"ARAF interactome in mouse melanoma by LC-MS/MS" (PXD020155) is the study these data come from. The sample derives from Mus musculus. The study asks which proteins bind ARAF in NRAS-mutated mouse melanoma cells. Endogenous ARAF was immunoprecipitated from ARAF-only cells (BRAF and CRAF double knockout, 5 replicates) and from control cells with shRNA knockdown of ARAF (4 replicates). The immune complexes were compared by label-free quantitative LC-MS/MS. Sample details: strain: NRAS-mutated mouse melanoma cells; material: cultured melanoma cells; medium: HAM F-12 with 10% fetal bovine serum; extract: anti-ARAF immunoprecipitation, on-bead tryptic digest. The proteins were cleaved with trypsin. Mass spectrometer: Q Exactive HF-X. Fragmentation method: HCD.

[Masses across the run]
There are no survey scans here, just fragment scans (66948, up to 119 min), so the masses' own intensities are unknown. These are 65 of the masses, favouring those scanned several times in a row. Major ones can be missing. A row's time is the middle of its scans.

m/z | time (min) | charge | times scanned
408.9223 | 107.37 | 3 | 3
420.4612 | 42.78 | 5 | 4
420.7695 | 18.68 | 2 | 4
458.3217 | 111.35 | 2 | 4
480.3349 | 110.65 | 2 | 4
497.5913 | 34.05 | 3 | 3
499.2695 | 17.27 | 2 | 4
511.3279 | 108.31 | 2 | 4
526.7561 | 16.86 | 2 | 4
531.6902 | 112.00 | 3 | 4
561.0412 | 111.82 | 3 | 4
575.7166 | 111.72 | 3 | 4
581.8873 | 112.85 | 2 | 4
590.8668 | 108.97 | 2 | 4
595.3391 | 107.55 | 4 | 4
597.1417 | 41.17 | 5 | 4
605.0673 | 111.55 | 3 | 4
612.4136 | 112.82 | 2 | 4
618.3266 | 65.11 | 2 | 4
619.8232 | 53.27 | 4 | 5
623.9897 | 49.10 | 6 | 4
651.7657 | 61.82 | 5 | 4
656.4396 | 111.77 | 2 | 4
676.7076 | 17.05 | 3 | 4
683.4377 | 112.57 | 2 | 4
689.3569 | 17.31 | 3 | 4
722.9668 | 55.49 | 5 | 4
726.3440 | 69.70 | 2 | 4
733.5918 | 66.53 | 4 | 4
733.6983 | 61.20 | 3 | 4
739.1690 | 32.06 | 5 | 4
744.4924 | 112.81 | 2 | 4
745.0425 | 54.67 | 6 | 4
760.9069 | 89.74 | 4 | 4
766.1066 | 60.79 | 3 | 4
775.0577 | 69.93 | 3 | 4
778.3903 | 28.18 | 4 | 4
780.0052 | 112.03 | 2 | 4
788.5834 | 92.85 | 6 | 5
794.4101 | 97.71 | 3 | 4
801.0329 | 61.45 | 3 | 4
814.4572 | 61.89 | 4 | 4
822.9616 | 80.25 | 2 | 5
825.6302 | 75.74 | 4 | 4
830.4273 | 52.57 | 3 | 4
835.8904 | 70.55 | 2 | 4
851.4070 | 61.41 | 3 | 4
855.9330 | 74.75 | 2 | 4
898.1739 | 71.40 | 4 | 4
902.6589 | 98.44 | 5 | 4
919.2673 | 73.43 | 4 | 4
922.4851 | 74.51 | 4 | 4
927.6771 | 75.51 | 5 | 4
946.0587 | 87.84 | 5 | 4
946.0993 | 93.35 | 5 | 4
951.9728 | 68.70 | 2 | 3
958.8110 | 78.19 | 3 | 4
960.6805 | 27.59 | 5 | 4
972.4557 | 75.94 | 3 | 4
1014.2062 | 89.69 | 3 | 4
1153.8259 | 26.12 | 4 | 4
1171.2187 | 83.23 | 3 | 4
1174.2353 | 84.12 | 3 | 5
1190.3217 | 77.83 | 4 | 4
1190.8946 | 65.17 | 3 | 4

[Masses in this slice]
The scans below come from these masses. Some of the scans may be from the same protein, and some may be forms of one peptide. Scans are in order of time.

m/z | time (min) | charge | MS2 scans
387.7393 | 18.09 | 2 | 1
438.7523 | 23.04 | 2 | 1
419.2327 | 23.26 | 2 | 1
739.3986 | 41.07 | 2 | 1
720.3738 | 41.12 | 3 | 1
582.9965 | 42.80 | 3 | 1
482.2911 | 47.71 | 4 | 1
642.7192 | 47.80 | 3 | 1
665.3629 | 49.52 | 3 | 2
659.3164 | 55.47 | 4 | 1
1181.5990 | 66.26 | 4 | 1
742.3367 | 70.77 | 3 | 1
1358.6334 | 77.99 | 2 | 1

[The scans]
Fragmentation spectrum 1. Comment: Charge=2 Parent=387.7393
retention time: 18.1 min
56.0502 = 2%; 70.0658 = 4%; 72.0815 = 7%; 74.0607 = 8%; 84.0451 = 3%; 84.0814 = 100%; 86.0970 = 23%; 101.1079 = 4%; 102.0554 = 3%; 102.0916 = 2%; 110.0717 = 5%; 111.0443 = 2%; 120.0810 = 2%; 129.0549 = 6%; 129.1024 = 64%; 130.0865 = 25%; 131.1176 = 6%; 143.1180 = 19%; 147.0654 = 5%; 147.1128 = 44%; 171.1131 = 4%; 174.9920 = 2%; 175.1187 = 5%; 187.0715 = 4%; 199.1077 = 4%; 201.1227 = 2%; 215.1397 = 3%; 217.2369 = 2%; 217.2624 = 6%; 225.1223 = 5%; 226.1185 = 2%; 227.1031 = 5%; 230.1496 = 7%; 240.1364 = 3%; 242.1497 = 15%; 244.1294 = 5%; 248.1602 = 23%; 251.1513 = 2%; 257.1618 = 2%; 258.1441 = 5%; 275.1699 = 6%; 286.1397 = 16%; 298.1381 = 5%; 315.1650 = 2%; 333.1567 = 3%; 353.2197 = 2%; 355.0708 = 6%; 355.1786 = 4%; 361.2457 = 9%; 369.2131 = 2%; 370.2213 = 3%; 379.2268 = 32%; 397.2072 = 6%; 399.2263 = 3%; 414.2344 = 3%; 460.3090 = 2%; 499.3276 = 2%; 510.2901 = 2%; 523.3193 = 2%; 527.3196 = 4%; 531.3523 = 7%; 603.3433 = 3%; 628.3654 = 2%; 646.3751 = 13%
Peak identities: {"y(1)": 147.1128, "y(2)": 248.1602, "y(3)": 361.2457, "y(4)": 460.3090, "y(5)": 531.3523, "y(6)": 646.3751, "b(2)": 244.1294, "b(3)": 315.1650, "b(4)": 414.2344, "b(5)": 527.3196, "b(6)": 628.3654, "y(1)-H2O": 129.1024, "y(1)-NH3": 130.0865, "y(2)-H2O": 230.1496, "b(2)-H2O": 226.1185, "b(2)-NH3": 227.1031, "b(3)-NH3": 298.1381, "b(4)-NH3": 397.2072, "b(4)-NH3 2+": 199.1077, "b(5)-NH3": 510.2901, "a(1)": 101.1079, "precursor-NH3 2+": 379.2268, "int AV-CO": 143.1180, "int AV": 171.1131, "int DA": 187.0715, "int LT": 215.1397, "int DAV": 286.1397, "int DAVL": 399.2263, "imm V": 72.0815, "imm T": 74.0607, "imm K-NH3": 84.0814, "imm L/I": 86.0970}
Plausible peptides: {"KDAVLTK": "almost certain"}
Source protein: E3 ubiquitin-protein ligase BRE1A (Rnf20, Q5DTM8) (or a close relative)

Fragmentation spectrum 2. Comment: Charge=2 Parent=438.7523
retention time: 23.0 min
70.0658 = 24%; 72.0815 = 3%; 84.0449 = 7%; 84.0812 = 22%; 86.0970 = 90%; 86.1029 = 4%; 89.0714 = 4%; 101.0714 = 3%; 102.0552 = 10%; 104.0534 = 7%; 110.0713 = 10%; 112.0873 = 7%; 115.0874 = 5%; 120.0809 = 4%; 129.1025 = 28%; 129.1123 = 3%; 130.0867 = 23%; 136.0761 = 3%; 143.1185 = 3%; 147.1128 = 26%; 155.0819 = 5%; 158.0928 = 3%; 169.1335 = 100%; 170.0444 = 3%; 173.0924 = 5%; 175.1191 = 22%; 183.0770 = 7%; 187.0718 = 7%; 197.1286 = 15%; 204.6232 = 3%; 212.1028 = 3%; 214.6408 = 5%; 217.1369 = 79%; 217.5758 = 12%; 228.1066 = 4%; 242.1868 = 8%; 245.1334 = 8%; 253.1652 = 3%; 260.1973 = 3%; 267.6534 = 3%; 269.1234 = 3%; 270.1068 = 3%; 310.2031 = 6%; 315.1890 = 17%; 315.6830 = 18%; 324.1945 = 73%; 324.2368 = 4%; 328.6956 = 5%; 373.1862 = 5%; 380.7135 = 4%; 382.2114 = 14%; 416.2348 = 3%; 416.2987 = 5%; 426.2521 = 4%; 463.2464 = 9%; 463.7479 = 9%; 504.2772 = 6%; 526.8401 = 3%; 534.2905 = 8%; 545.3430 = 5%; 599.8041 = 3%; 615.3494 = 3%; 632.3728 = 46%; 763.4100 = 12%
Peak identities: {"y(1)": 147.1128, "y(2)": 260.1973, "y(3)": 416.2987, "y(4)": 545.3430, "y(5)": 632.3728, "y(6)": 763.4100, "y(6) 2+": 382.2114, "b(2)": 245.1334, "y(1)-H2O": 129.1025, "y(1)-NH3": 130.0867, "y(2)-H2O": 242.1868, "y(5)-NH3": 615.3494, "a(2)": 217.1369, "int SER": 373.1862, "imm E-H2O": 84.0449, "imm K-NH3": 84.0812, "imm L/I": 86.0970, "imm E": 102.0552, "imm M": 104.0534, "imm R-NH3": 112.0873, "imm R": 129.1123}
Plausible peptides: {"LMSERIK": "almost certain"}
Source protein: E3 ubiquitin-protein ligase BRE1A (Rnf20, Q5DTM8) (or a close relative)

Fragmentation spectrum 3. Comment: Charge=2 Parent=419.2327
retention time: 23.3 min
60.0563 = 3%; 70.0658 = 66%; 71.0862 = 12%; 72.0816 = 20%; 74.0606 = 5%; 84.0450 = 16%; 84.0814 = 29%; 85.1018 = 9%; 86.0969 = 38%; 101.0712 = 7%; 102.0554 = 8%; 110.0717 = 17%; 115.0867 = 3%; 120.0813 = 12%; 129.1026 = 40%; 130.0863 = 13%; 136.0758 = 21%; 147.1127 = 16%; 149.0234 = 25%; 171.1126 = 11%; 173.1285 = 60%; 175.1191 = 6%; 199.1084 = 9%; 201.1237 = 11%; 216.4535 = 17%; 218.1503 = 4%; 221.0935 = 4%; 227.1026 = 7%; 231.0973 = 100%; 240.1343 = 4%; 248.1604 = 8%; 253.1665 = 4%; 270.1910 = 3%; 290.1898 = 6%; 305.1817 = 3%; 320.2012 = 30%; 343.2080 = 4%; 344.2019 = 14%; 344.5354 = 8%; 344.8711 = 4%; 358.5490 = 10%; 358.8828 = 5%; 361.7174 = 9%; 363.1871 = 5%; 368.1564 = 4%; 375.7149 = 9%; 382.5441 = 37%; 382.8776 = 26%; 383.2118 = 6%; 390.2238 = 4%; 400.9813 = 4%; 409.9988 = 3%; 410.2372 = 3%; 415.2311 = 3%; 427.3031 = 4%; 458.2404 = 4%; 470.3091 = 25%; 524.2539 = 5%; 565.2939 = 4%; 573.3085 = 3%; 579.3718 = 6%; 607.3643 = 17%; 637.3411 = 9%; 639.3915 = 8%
Peak identities: {"y(1)": 175.1191, "y(4)": 470.3091, "y(5)": 607.3643, "b(2)": 231.0973, "b(3)": 368.1564, "a(1)": 74.0606, "imm P": 70.0658, "imm V": 72.0816, "imm E-H2O": 84.0450, "imm E": 102.0554, "imm H": 110.0717}
Plausible peptides: {"TEHPVVR": "more likely than not"}
Source protein: Major histocompatibility complex class I-related protein 1 (Mr1, Q8HWB0), if the peptide is right

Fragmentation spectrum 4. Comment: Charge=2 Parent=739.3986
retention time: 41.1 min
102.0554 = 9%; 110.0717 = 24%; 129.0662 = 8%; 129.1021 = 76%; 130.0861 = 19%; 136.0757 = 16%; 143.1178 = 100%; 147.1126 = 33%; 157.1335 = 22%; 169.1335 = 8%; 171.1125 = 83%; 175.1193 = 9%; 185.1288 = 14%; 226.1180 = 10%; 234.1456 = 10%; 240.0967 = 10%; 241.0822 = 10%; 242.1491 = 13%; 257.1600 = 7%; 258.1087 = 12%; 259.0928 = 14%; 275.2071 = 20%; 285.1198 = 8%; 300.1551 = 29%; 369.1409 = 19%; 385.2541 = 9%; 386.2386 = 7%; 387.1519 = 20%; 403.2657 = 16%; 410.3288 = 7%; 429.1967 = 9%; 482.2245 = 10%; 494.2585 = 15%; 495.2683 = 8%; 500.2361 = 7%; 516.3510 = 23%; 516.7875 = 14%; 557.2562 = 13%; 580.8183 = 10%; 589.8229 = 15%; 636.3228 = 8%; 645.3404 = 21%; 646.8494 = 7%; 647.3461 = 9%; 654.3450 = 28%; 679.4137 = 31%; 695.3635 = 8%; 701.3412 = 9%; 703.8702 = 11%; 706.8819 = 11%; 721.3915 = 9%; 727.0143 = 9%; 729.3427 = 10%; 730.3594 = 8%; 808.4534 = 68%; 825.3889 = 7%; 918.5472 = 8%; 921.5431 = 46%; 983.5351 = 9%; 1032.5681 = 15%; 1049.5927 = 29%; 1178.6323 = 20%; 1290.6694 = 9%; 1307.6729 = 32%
Peak identities: {"y(1)": 147.1126, "y(2)": 275.2071, "y(3)": 403.2657, "y(4)": 516.3510, "y(5)": 679.4137, "y(6)": 808.4534, "y(7)": 921.5431, "y(8)": 1049.5927, "y(9)": 1178.6323, "y(9) 2+": 589.8229, "y(10)": 1307.6729, "y(10) 2+": 654.3450, "b(2)": 171.1125, "b(3)": 300.1551, "b(4)": 429.1967, "b(5)": 557.2562, "y(1)-H2O": 129.1021, "y(1)-NH3": 130.0861, "y(3)-H2O": 385.2541, "y(3)-NH3": 386.2386, "y(8)-NH3": 1032.5681, "y(8)-NH3 2+": 516.7875, "y(9)-H2O 2+": 580.8183, "y(10)-H2O 2+": 645.3404, "y(11)-NH3 2+": 695.3635, "a(2)": 143.1178, "int EQ-H2O": 240.0967, "int EE-H2O": 241.0822, "int QI": 242.1491, "int QK": 257.1600, "int EQ": 258.1087, "int EE": 259.0928, "int EEQ-H2O": 369.1409, "int EEQ": 387.1519, "int EEQI": 500.2361, "imm E": 102.0554, "imm Y": 136.0757}
Plausible peptides: {"AVEEQIEYLQKK": "almost certain"}
Source protein: E3 ubiquitin-protein ligase BRE1A (Rnf20, Q5DTM8)

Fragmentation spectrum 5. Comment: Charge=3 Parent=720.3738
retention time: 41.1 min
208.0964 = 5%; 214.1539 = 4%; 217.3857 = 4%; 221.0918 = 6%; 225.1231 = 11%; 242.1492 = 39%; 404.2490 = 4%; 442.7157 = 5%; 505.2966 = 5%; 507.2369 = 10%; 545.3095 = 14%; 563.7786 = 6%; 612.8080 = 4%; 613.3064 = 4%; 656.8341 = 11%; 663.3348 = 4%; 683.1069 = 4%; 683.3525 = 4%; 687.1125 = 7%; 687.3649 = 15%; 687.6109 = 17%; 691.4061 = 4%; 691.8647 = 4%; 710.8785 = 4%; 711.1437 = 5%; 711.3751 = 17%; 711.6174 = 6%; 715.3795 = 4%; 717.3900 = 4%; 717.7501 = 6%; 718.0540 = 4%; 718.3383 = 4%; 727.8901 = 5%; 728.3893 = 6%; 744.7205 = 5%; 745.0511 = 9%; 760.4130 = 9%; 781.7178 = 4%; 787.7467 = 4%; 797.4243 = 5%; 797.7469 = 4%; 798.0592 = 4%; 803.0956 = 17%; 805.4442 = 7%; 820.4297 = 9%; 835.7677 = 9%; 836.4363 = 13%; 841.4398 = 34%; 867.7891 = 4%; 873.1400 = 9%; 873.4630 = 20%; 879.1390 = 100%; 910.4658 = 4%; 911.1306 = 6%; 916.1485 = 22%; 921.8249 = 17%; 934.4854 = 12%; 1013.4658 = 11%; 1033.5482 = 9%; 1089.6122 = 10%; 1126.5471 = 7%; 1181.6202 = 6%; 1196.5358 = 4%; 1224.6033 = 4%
Peak identities: {"y(3)": 404.2490, "y(4)": 505.2966, "y(7)": 805.4442, "y(8)": 934.4854, "y(9)": 1033.5482, "b(7) 2+": 442.7157, "b(8)": 1013.4658, "b(8) 2+": 507.2369, "b(9)": 1126.5471, "b(9) 2+": 563.7786, "b(10) 2+": 613.3064}
Plausible peptides: {"KLHDFQDEIVENSVTKEK": "highly likely"}
Source protein: E3 ubiquitin-protein ligase BRE1A (Rnf20, Q5DTM8)

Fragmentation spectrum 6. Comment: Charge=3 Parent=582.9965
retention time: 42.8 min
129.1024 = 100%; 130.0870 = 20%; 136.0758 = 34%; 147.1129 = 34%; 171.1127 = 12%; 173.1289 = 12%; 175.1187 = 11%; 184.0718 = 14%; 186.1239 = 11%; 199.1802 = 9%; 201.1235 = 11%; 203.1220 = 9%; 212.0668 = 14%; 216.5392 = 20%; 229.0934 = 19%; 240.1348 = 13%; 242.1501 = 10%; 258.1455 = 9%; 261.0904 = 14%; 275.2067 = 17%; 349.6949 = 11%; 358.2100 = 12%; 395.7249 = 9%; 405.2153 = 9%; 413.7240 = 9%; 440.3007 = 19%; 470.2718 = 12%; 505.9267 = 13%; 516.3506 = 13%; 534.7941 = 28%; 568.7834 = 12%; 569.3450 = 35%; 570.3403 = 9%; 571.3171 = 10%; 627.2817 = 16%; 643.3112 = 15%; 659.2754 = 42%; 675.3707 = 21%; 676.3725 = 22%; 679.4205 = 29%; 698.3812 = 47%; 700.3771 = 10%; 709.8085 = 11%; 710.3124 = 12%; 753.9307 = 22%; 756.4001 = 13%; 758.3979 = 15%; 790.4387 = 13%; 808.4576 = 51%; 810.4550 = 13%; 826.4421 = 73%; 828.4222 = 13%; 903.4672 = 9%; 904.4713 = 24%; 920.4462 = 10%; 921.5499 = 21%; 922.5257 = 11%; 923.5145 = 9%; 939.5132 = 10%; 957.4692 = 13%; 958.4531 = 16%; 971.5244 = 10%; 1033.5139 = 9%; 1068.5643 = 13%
Against scan 4, this peptide measures about 269.19 Da heavier. Recurring here: that scan's y(1), y(2), y(4), y(5), y(6) and y(7). Shifted by that mass: scan 4's b(2) to 440.3007 (b(4) here), b(3) to 569.3450 (b(5) here), b(4) to 698.3812 (b(6) here), b(5) to 826.4421 (b(7) here).
Peak identities: {"y(1)": 147.1129, "y(2)": 275.2067, "y(4)": 516.3506, "y(5)": 679.4205, "y(6)": 808.4576, "y(7)": 921.5499, "b(4)": 440.3007, "b(5)": 569.3450, "b(6)": 698.3812, "b(6) 2+": 349.6949, "b(7)": 826.4421, "b(7) 2+": 413.7240, "b(8)": 939.5132, "b(8) 2+": 470.2718, "b(9)": 1068.5643, "b(9) 2+": 534.7941, "y(1)-H2O": 129.1024, "y(1)-NH3": 130.0870, "y(6)-H2O": 790.4387, "y(6)-H2O 2+": 395.7249, "b(7)-NH3 2+": 405.2153, "int AV": 171.1127, "int QI": 242.1501, "imm Y": 136.0758}
Plausible peptides: {"IRAVEEQIEYLQKK": "almost certain"}
Source protein: E3 ubiquitin-protein ligase BRE1A (Rnf20, Q5DTM8)

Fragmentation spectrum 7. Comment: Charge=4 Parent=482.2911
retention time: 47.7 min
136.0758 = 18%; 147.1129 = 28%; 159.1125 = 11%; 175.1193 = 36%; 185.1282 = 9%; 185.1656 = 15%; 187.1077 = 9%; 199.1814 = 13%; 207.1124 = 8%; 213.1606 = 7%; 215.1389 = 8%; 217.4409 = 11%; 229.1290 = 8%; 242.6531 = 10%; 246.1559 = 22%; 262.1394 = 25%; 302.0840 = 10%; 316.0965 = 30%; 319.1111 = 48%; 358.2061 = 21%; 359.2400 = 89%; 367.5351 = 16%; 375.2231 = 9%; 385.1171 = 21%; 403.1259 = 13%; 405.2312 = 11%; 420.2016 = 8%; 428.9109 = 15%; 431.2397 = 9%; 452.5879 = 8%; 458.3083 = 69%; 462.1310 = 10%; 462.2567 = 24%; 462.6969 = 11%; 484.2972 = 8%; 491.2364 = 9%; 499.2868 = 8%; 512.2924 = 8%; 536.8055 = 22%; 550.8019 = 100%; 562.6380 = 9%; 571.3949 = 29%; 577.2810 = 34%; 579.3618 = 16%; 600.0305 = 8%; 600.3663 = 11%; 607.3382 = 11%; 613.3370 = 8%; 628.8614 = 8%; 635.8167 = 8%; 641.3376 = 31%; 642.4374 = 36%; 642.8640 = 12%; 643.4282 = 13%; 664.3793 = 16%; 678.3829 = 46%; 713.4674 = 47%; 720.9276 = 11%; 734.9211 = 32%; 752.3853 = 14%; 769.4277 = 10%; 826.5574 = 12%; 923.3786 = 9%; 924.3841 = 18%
Peak identities: {"y(1)": 175.1193, "y(2)": 246.1559, "y(3)": 359.2400, "y(4)": 458.3083, "y(5)": 571.3949, "y(6)": 642.4374, "y(7)": 713.4674, "y(8)": 826.5574, "y(11) 2+": 579.3618, "y(17) 3+": 600.0305, "b(6)": 512.2924, "b(7)": 641.3376, "b(8)": 769.4277, "b(11) 2+": 550.8019, "b(11) 3+": 367.5351, "b(12) 2+": 607.3382, "b(12) 3+": 405.2312, "b(13) 2+": 642.8640, "b(13) 3+": 428.9109, "b(14) 2+": 678.3829, "b(14) 3+": 452.5879, "b(15) 2+": 734.9211, "y(2)-NH3": 229.1290, "a(6)": 484.2972, "a(7)": 613.3370, "int LA": 185.1282, "int LV-CO": 185.1656, "int LV": 213.1606, "y(17) 3+ isotope": 600.3663}
Plausible peptides: {"GAGRGLEKPPHLAALVLAR": "almost certain"}
Source protein: N-acylneuraminate cytidylyltransferase (Cmas, Q99KK2)

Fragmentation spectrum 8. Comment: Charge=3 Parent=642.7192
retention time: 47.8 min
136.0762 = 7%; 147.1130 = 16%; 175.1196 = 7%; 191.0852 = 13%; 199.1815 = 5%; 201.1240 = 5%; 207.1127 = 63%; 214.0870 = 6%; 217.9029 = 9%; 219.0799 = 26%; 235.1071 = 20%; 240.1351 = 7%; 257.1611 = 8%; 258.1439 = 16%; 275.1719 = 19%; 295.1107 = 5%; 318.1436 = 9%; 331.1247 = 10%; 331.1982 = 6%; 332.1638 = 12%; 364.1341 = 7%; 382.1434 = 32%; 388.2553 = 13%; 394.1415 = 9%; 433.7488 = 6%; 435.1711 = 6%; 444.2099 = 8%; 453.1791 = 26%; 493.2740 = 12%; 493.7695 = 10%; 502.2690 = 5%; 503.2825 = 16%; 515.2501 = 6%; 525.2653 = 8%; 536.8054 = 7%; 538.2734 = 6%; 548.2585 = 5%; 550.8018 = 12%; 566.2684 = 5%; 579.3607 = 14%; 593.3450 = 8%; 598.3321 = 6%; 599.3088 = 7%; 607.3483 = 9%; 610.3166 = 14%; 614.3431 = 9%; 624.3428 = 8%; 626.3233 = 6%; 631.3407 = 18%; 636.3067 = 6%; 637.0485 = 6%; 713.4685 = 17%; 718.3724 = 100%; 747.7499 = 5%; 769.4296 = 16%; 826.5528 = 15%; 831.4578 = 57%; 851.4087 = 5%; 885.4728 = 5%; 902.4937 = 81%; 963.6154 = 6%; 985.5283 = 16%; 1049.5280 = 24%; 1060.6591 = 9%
Same neutral mass as scan 7, at another charge and at about the same time. The peaks in common include scan 7's b(8), b(11) 2+, b(12) 2+, y(1), y(7), y(8) and y(11) 2+.
Peak identities: {"y(1)": 175.1196, "y(7)": 713.4685, "y(8)": 826.5528, "y(9)": 963.6154, "y(10)": 1060.6591, "y(11) 2+": 579.3607, "b(8)": 769.4296, "b(9) 2+": 433.7488, "b(11) 2+": 550.8018, "b(12) 2+": 607.3483, "b(12)-H2O 2+": 598.3321, "precursor-NH3 3+": 637.0485}
Plausible peptides: {"GAGRGLEKPPHLAALVLAR": "highly likely"}
Source protein: N-acylneuraminate cytidylyltransferase (Cmas, Q99KK2)
Further peaks fit a co-eluting peptide: SFM[Oxidation]ALSQDIQK, charge 2, m/z 642.32; its peaks: y(1) 147.1130, b(2) 235.1071, y(2) 275.1719, b(3) 382.1434, y(3) 388.2553, b(4) 453.1791, y(4) 503.2825, b(5) 566.2684, y(5) 631.3407, y(6) 718.3724, y(7) 831.4578, y(8) 902.4937, y(9) 1049.5280

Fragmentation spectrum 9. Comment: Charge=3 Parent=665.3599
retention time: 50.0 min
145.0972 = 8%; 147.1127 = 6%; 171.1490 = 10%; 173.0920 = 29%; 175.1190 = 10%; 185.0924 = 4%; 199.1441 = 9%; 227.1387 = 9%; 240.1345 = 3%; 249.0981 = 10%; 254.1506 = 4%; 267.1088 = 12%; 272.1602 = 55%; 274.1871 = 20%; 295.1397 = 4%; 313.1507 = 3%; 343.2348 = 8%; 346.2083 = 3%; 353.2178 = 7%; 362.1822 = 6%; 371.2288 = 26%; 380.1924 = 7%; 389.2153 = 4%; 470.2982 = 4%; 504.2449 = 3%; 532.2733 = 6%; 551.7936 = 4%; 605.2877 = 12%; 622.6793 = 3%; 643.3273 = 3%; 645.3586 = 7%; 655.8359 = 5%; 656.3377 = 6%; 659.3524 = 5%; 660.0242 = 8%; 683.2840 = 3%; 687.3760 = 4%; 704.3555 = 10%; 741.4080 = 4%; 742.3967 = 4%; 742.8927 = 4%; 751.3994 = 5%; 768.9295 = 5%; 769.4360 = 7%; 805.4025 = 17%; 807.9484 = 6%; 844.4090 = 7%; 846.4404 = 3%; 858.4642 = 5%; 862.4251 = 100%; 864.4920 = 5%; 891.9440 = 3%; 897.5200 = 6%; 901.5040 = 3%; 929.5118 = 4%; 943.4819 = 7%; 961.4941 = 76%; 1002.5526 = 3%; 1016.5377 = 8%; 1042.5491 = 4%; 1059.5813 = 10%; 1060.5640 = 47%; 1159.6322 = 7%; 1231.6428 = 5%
Peak identities: {"y(1)": 175.1190, "y(8)": 901.5040, "y(9)": 1002.5526, "y(10)": 1059.5813, "y(13) 2+": 687.3760, "y(14) 2+": 751.3994, "y(15) 2+": 807.9484, "y(16) 2+": 864.4920, "b(2)": 267.1088, "b(3)": 380.1924, "b(13) 2+": 704.3555, "y(10)-NH3": 1042.5491, "y(14)-H2O 2+": 742.3967, "y(14)-NH3 2+": 742.8927, "b(2)-H2O": 249.0981, "b(3)-H2O": 362.1822, "precursor-H2O 3+": 659.3524}
Plausible peptides: {"EHLLQSNIGTGEKELGLR": "almost certain"}
Source protein: E3 ubiquitin-protein ligase BRE1A (Rnf20, Q5DTM8)

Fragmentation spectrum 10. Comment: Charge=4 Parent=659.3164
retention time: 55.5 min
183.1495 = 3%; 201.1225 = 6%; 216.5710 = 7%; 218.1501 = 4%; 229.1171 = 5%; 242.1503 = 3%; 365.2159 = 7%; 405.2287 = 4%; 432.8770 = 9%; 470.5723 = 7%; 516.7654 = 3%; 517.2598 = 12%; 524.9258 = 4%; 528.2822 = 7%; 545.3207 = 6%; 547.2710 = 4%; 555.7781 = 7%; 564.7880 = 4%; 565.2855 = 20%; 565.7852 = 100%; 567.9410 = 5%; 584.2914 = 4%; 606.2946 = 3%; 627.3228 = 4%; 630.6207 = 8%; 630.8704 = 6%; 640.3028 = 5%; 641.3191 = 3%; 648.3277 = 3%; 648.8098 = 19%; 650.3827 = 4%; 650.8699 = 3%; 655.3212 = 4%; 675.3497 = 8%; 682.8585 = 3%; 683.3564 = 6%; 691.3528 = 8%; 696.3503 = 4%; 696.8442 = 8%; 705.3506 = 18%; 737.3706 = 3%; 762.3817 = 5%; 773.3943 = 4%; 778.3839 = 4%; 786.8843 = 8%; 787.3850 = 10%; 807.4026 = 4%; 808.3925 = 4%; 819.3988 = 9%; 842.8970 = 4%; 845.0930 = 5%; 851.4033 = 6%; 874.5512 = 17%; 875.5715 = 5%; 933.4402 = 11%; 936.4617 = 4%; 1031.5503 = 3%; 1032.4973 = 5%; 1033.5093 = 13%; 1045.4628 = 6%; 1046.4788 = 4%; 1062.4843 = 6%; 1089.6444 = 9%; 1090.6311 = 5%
Peak identities: {"y(2)": 218.1501, "y(3)": 365.2159, "y(4)": 528.2822, "y(5)": 675.3497, "y(6)": 762.3817, "y(7)": 819.3988, "y(8)": 933.4402, "y(9)": 1062.4843, "b(6) 2+": 405.2287, "b(8) 2+": 555.7781, "b(9) 2+": 584.2914, "b(10) 2+": 648.8098, "b(10) 3+": 432.8770, "b(11) 2+": 705.3506, "b(11) 3+": 470.5723, "b(12) 2+": 786.8843, "b(12) 3+": 524.9258, "b(13) 2+": 851.4033, "b(13) 3+": 567.9410, "y(2)-NH3": 201.1225, "y(9)-NH3": 1045.4628, "b(8)-NH3 2+": 547.2710, "b(10)-NH3 2+": 640.3028, "b(11)-H2O 2+": 696.3503, "b(11)-NH3 2+": 696.8442, "b(12)-NH3 2+": 778.3839, "b(13)-NH3 2+": 842.8970, "b(12) 2+ isotope": 787.3850}
Plausible peptides: {"RPRRQDWDGELYENGSFYFAK": "almost certain"}
Source protein: N-acylneuraminate cytidylyltransferase (Cmas, Q99KK2)

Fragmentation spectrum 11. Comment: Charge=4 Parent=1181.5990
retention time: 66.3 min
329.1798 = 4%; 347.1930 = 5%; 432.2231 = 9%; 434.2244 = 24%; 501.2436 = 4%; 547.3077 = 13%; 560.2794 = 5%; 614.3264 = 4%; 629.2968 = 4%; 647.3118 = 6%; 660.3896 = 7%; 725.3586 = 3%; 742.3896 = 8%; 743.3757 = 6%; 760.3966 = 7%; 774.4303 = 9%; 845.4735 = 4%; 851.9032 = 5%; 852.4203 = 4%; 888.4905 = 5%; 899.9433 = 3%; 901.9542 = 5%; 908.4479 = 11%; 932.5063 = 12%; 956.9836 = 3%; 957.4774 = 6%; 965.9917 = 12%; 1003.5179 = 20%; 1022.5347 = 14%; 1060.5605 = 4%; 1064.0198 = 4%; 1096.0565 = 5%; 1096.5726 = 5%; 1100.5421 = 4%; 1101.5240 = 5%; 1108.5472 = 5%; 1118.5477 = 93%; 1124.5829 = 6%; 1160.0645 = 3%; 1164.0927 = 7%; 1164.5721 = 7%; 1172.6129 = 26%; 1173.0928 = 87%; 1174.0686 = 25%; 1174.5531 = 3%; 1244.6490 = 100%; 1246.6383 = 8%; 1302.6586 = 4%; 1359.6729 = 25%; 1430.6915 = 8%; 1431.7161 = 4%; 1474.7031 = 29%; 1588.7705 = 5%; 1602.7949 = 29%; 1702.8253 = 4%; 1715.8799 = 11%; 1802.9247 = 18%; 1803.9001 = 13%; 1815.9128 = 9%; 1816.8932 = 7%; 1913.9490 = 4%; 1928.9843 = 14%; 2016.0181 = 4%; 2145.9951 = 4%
Peak identities: no ion series assigned
Plausible peptides: no peptide assigned

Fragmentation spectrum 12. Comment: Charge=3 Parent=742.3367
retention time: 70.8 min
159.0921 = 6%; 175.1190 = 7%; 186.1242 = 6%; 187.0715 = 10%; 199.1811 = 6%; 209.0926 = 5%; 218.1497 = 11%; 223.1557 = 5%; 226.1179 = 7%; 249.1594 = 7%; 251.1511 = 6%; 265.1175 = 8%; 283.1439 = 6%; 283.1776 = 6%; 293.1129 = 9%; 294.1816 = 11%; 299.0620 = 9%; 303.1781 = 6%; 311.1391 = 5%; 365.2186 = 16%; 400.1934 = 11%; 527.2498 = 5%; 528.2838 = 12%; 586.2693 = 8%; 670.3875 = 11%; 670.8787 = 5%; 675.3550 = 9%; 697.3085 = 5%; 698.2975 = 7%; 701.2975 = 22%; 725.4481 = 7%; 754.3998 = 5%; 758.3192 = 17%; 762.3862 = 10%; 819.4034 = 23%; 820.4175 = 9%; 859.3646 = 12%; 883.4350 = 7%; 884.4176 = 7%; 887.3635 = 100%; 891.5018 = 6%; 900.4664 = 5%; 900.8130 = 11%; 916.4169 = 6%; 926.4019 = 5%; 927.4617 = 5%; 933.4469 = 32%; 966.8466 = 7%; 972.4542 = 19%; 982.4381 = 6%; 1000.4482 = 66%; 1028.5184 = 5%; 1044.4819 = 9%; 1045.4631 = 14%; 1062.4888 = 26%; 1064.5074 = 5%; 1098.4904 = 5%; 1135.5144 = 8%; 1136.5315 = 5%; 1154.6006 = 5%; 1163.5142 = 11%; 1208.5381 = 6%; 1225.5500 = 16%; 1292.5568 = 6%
Against scan 10, the neutral mass is about 409.25 Da lighter. The peaks in common include that scan's y(2), y(3), y(4), y(5), y(6), y(7), y(8) and y(9).
Peak identities: {"y(2)": 218.1497, "y(3)": 365.2186, "y(4)": 528.2838, "y(5)": 675.3550, "y(6)": 762.3862, "y(7)": 819.4034, "y(8)": 933.4469, "y(9)": 1062.4888, "y(10)": 1225.5500, "b(3)": 400.1934, "b(4)": 586.2693, "b(5)": 701.2975, "b(6)": 758.3192, "b(7)": 887.3635, "b(8)": 1000.4482, "b(9)": 1163.5142, "b(10)": 1292.5568, "y(8)-NH3": 916.4169, "y(9)-H2O": 1044.4819, "y(9)-NH3": 1045.4631, "y(10)-NH3": 1208.5381, "b(8)-H2O": 982.4381, "a(7)": 859.3646, "a(8)": 972.4542, "a(9)": 1135.5144, "int GE": 187.0715, "int YE-CO": 265.1175, "int FY-CO": 283.1439, "int YE": 293.1129, "int FY": 311.1391, "imm W": 159.0921}
Plausible peptides: {"RQDWDGELYENGSFYFAK": "almost certain"}
Source protein: N-acylneuraminate cytidylyltransferase (Cmas, Q99KK2)

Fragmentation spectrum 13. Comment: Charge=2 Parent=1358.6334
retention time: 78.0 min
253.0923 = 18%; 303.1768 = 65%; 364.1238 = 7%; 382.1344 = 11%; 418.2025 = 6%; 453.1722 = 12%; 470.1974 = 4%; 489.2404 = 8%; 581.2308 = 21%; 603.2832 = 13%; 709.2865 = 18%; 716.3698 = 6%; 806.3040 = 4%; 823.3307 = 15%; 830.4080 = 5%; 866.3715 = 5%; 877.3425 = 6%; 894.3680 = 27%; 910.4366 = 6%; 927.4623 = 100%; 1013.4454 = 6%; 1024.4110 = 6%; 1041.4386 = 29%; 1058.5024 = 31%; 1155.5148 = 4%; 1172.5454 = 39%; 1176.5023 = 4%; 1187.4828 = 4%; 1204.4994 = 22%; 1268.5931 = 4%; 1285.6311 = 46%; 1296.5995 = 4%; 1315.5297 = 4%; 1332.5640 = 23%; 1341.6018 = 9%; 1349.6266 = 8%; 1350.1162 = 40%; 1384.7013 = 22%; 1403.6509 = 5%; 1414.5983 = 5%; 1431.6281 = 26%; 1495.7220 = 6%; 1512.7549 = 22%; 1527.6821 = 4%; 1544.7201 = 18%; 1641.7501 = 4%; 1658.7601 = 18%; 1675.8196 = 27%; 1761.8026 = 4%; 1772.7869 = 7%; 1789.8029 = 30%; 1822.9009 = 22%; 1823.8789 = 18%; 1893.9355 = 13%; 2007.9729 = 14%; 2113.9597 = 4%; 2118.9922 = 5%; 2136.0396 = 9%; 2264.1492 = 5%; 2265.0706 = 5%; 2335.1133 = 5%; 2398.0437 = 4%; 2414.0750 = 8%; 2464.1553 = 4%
Peak identities: {"y(7)": 910.4366, "y(10)": 1285.6311, "y(11)": 1384.7013, "y(16)": 2007.9729, "y(17)": 2136.0396, "b(13)": 1544.7201, "b(14)": 1658.7601, "y(10)-NH3": 1268.5931, "y(17)-NH3": 2118.9922, "b(13)-NH3": 1527.6821, "b(14)-NH3": 1641.7501, "precursor-NH3 2+": 1349.6266}
Plausible peptides: {"YSETVKEIM[Oxidation]SFVNNFNHHFIDK with an M+1 precursor": "less likely"}
Source protein: Cation channel sperm-associated targeting subunit tau (C2cd6, A0A5F8MPU3), if the peptide is right

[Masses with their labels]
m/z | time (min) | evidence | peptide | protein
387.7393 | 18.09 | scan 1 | KDAVLTK | Rnf20 (or a close relative)
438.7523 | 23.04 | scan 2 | LMSERIK | Rnf20 (or a close relative)
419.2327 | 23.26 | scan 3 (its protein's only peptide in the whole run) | TEHPVVR (uncertain) | Mr1, if the peptide is right (rests on one peptide)
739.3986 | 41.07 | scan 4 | AVEEQIEYLQKK | Rnf20
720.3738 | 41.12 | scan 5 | KLHDFQDEIVENSVTKEK | Rnf20
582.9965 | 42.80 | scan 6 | IRAVEEQIEYLQKK | Rnf20
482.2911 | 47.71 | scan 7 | GAGRGLEKPPHLAALVLAR | Cmas
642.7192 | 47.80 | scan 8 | GAGRGLEKPPHLAALVLAR | Cmas
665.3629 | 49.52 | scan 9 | EHLLQSNIGTGEKELGLR | Rnf20
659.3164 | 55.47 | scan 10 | RPRRQDWDGELYENGSFYFAK | Cmas
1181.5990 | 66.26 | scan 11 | not assigned | -
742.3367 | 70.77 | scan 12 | RQDWDGELYENGSFYFAK | Cmas
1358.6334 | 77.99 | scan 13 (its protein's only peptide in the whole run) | YSETVKEIM[Oxidation]SFVNNFNHHFIDK with an M+1 precursor (only a guess) | C2cd6, if the peptide is right (rests on one peptide)

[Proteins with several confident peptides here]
- Scans 1, 2, 4, 5, 6 and 9: 6 peptides of E3 ubiquitin-protein ligase BRE1A (Rnf20, Q5DTM8). These scans cover residues 702-715, 761-767, 807-824, 855-872 and 928-934 of its 973 residues. 2 of the peptides could also come from a close relative.
- Scans 7, 8, 10 and 12: 3 peptides of N-acylneuraminate cytidylyltransferase (Cmas, Q99KK2). These scans cover residues 32-50 and 199-219 of its 432 residues.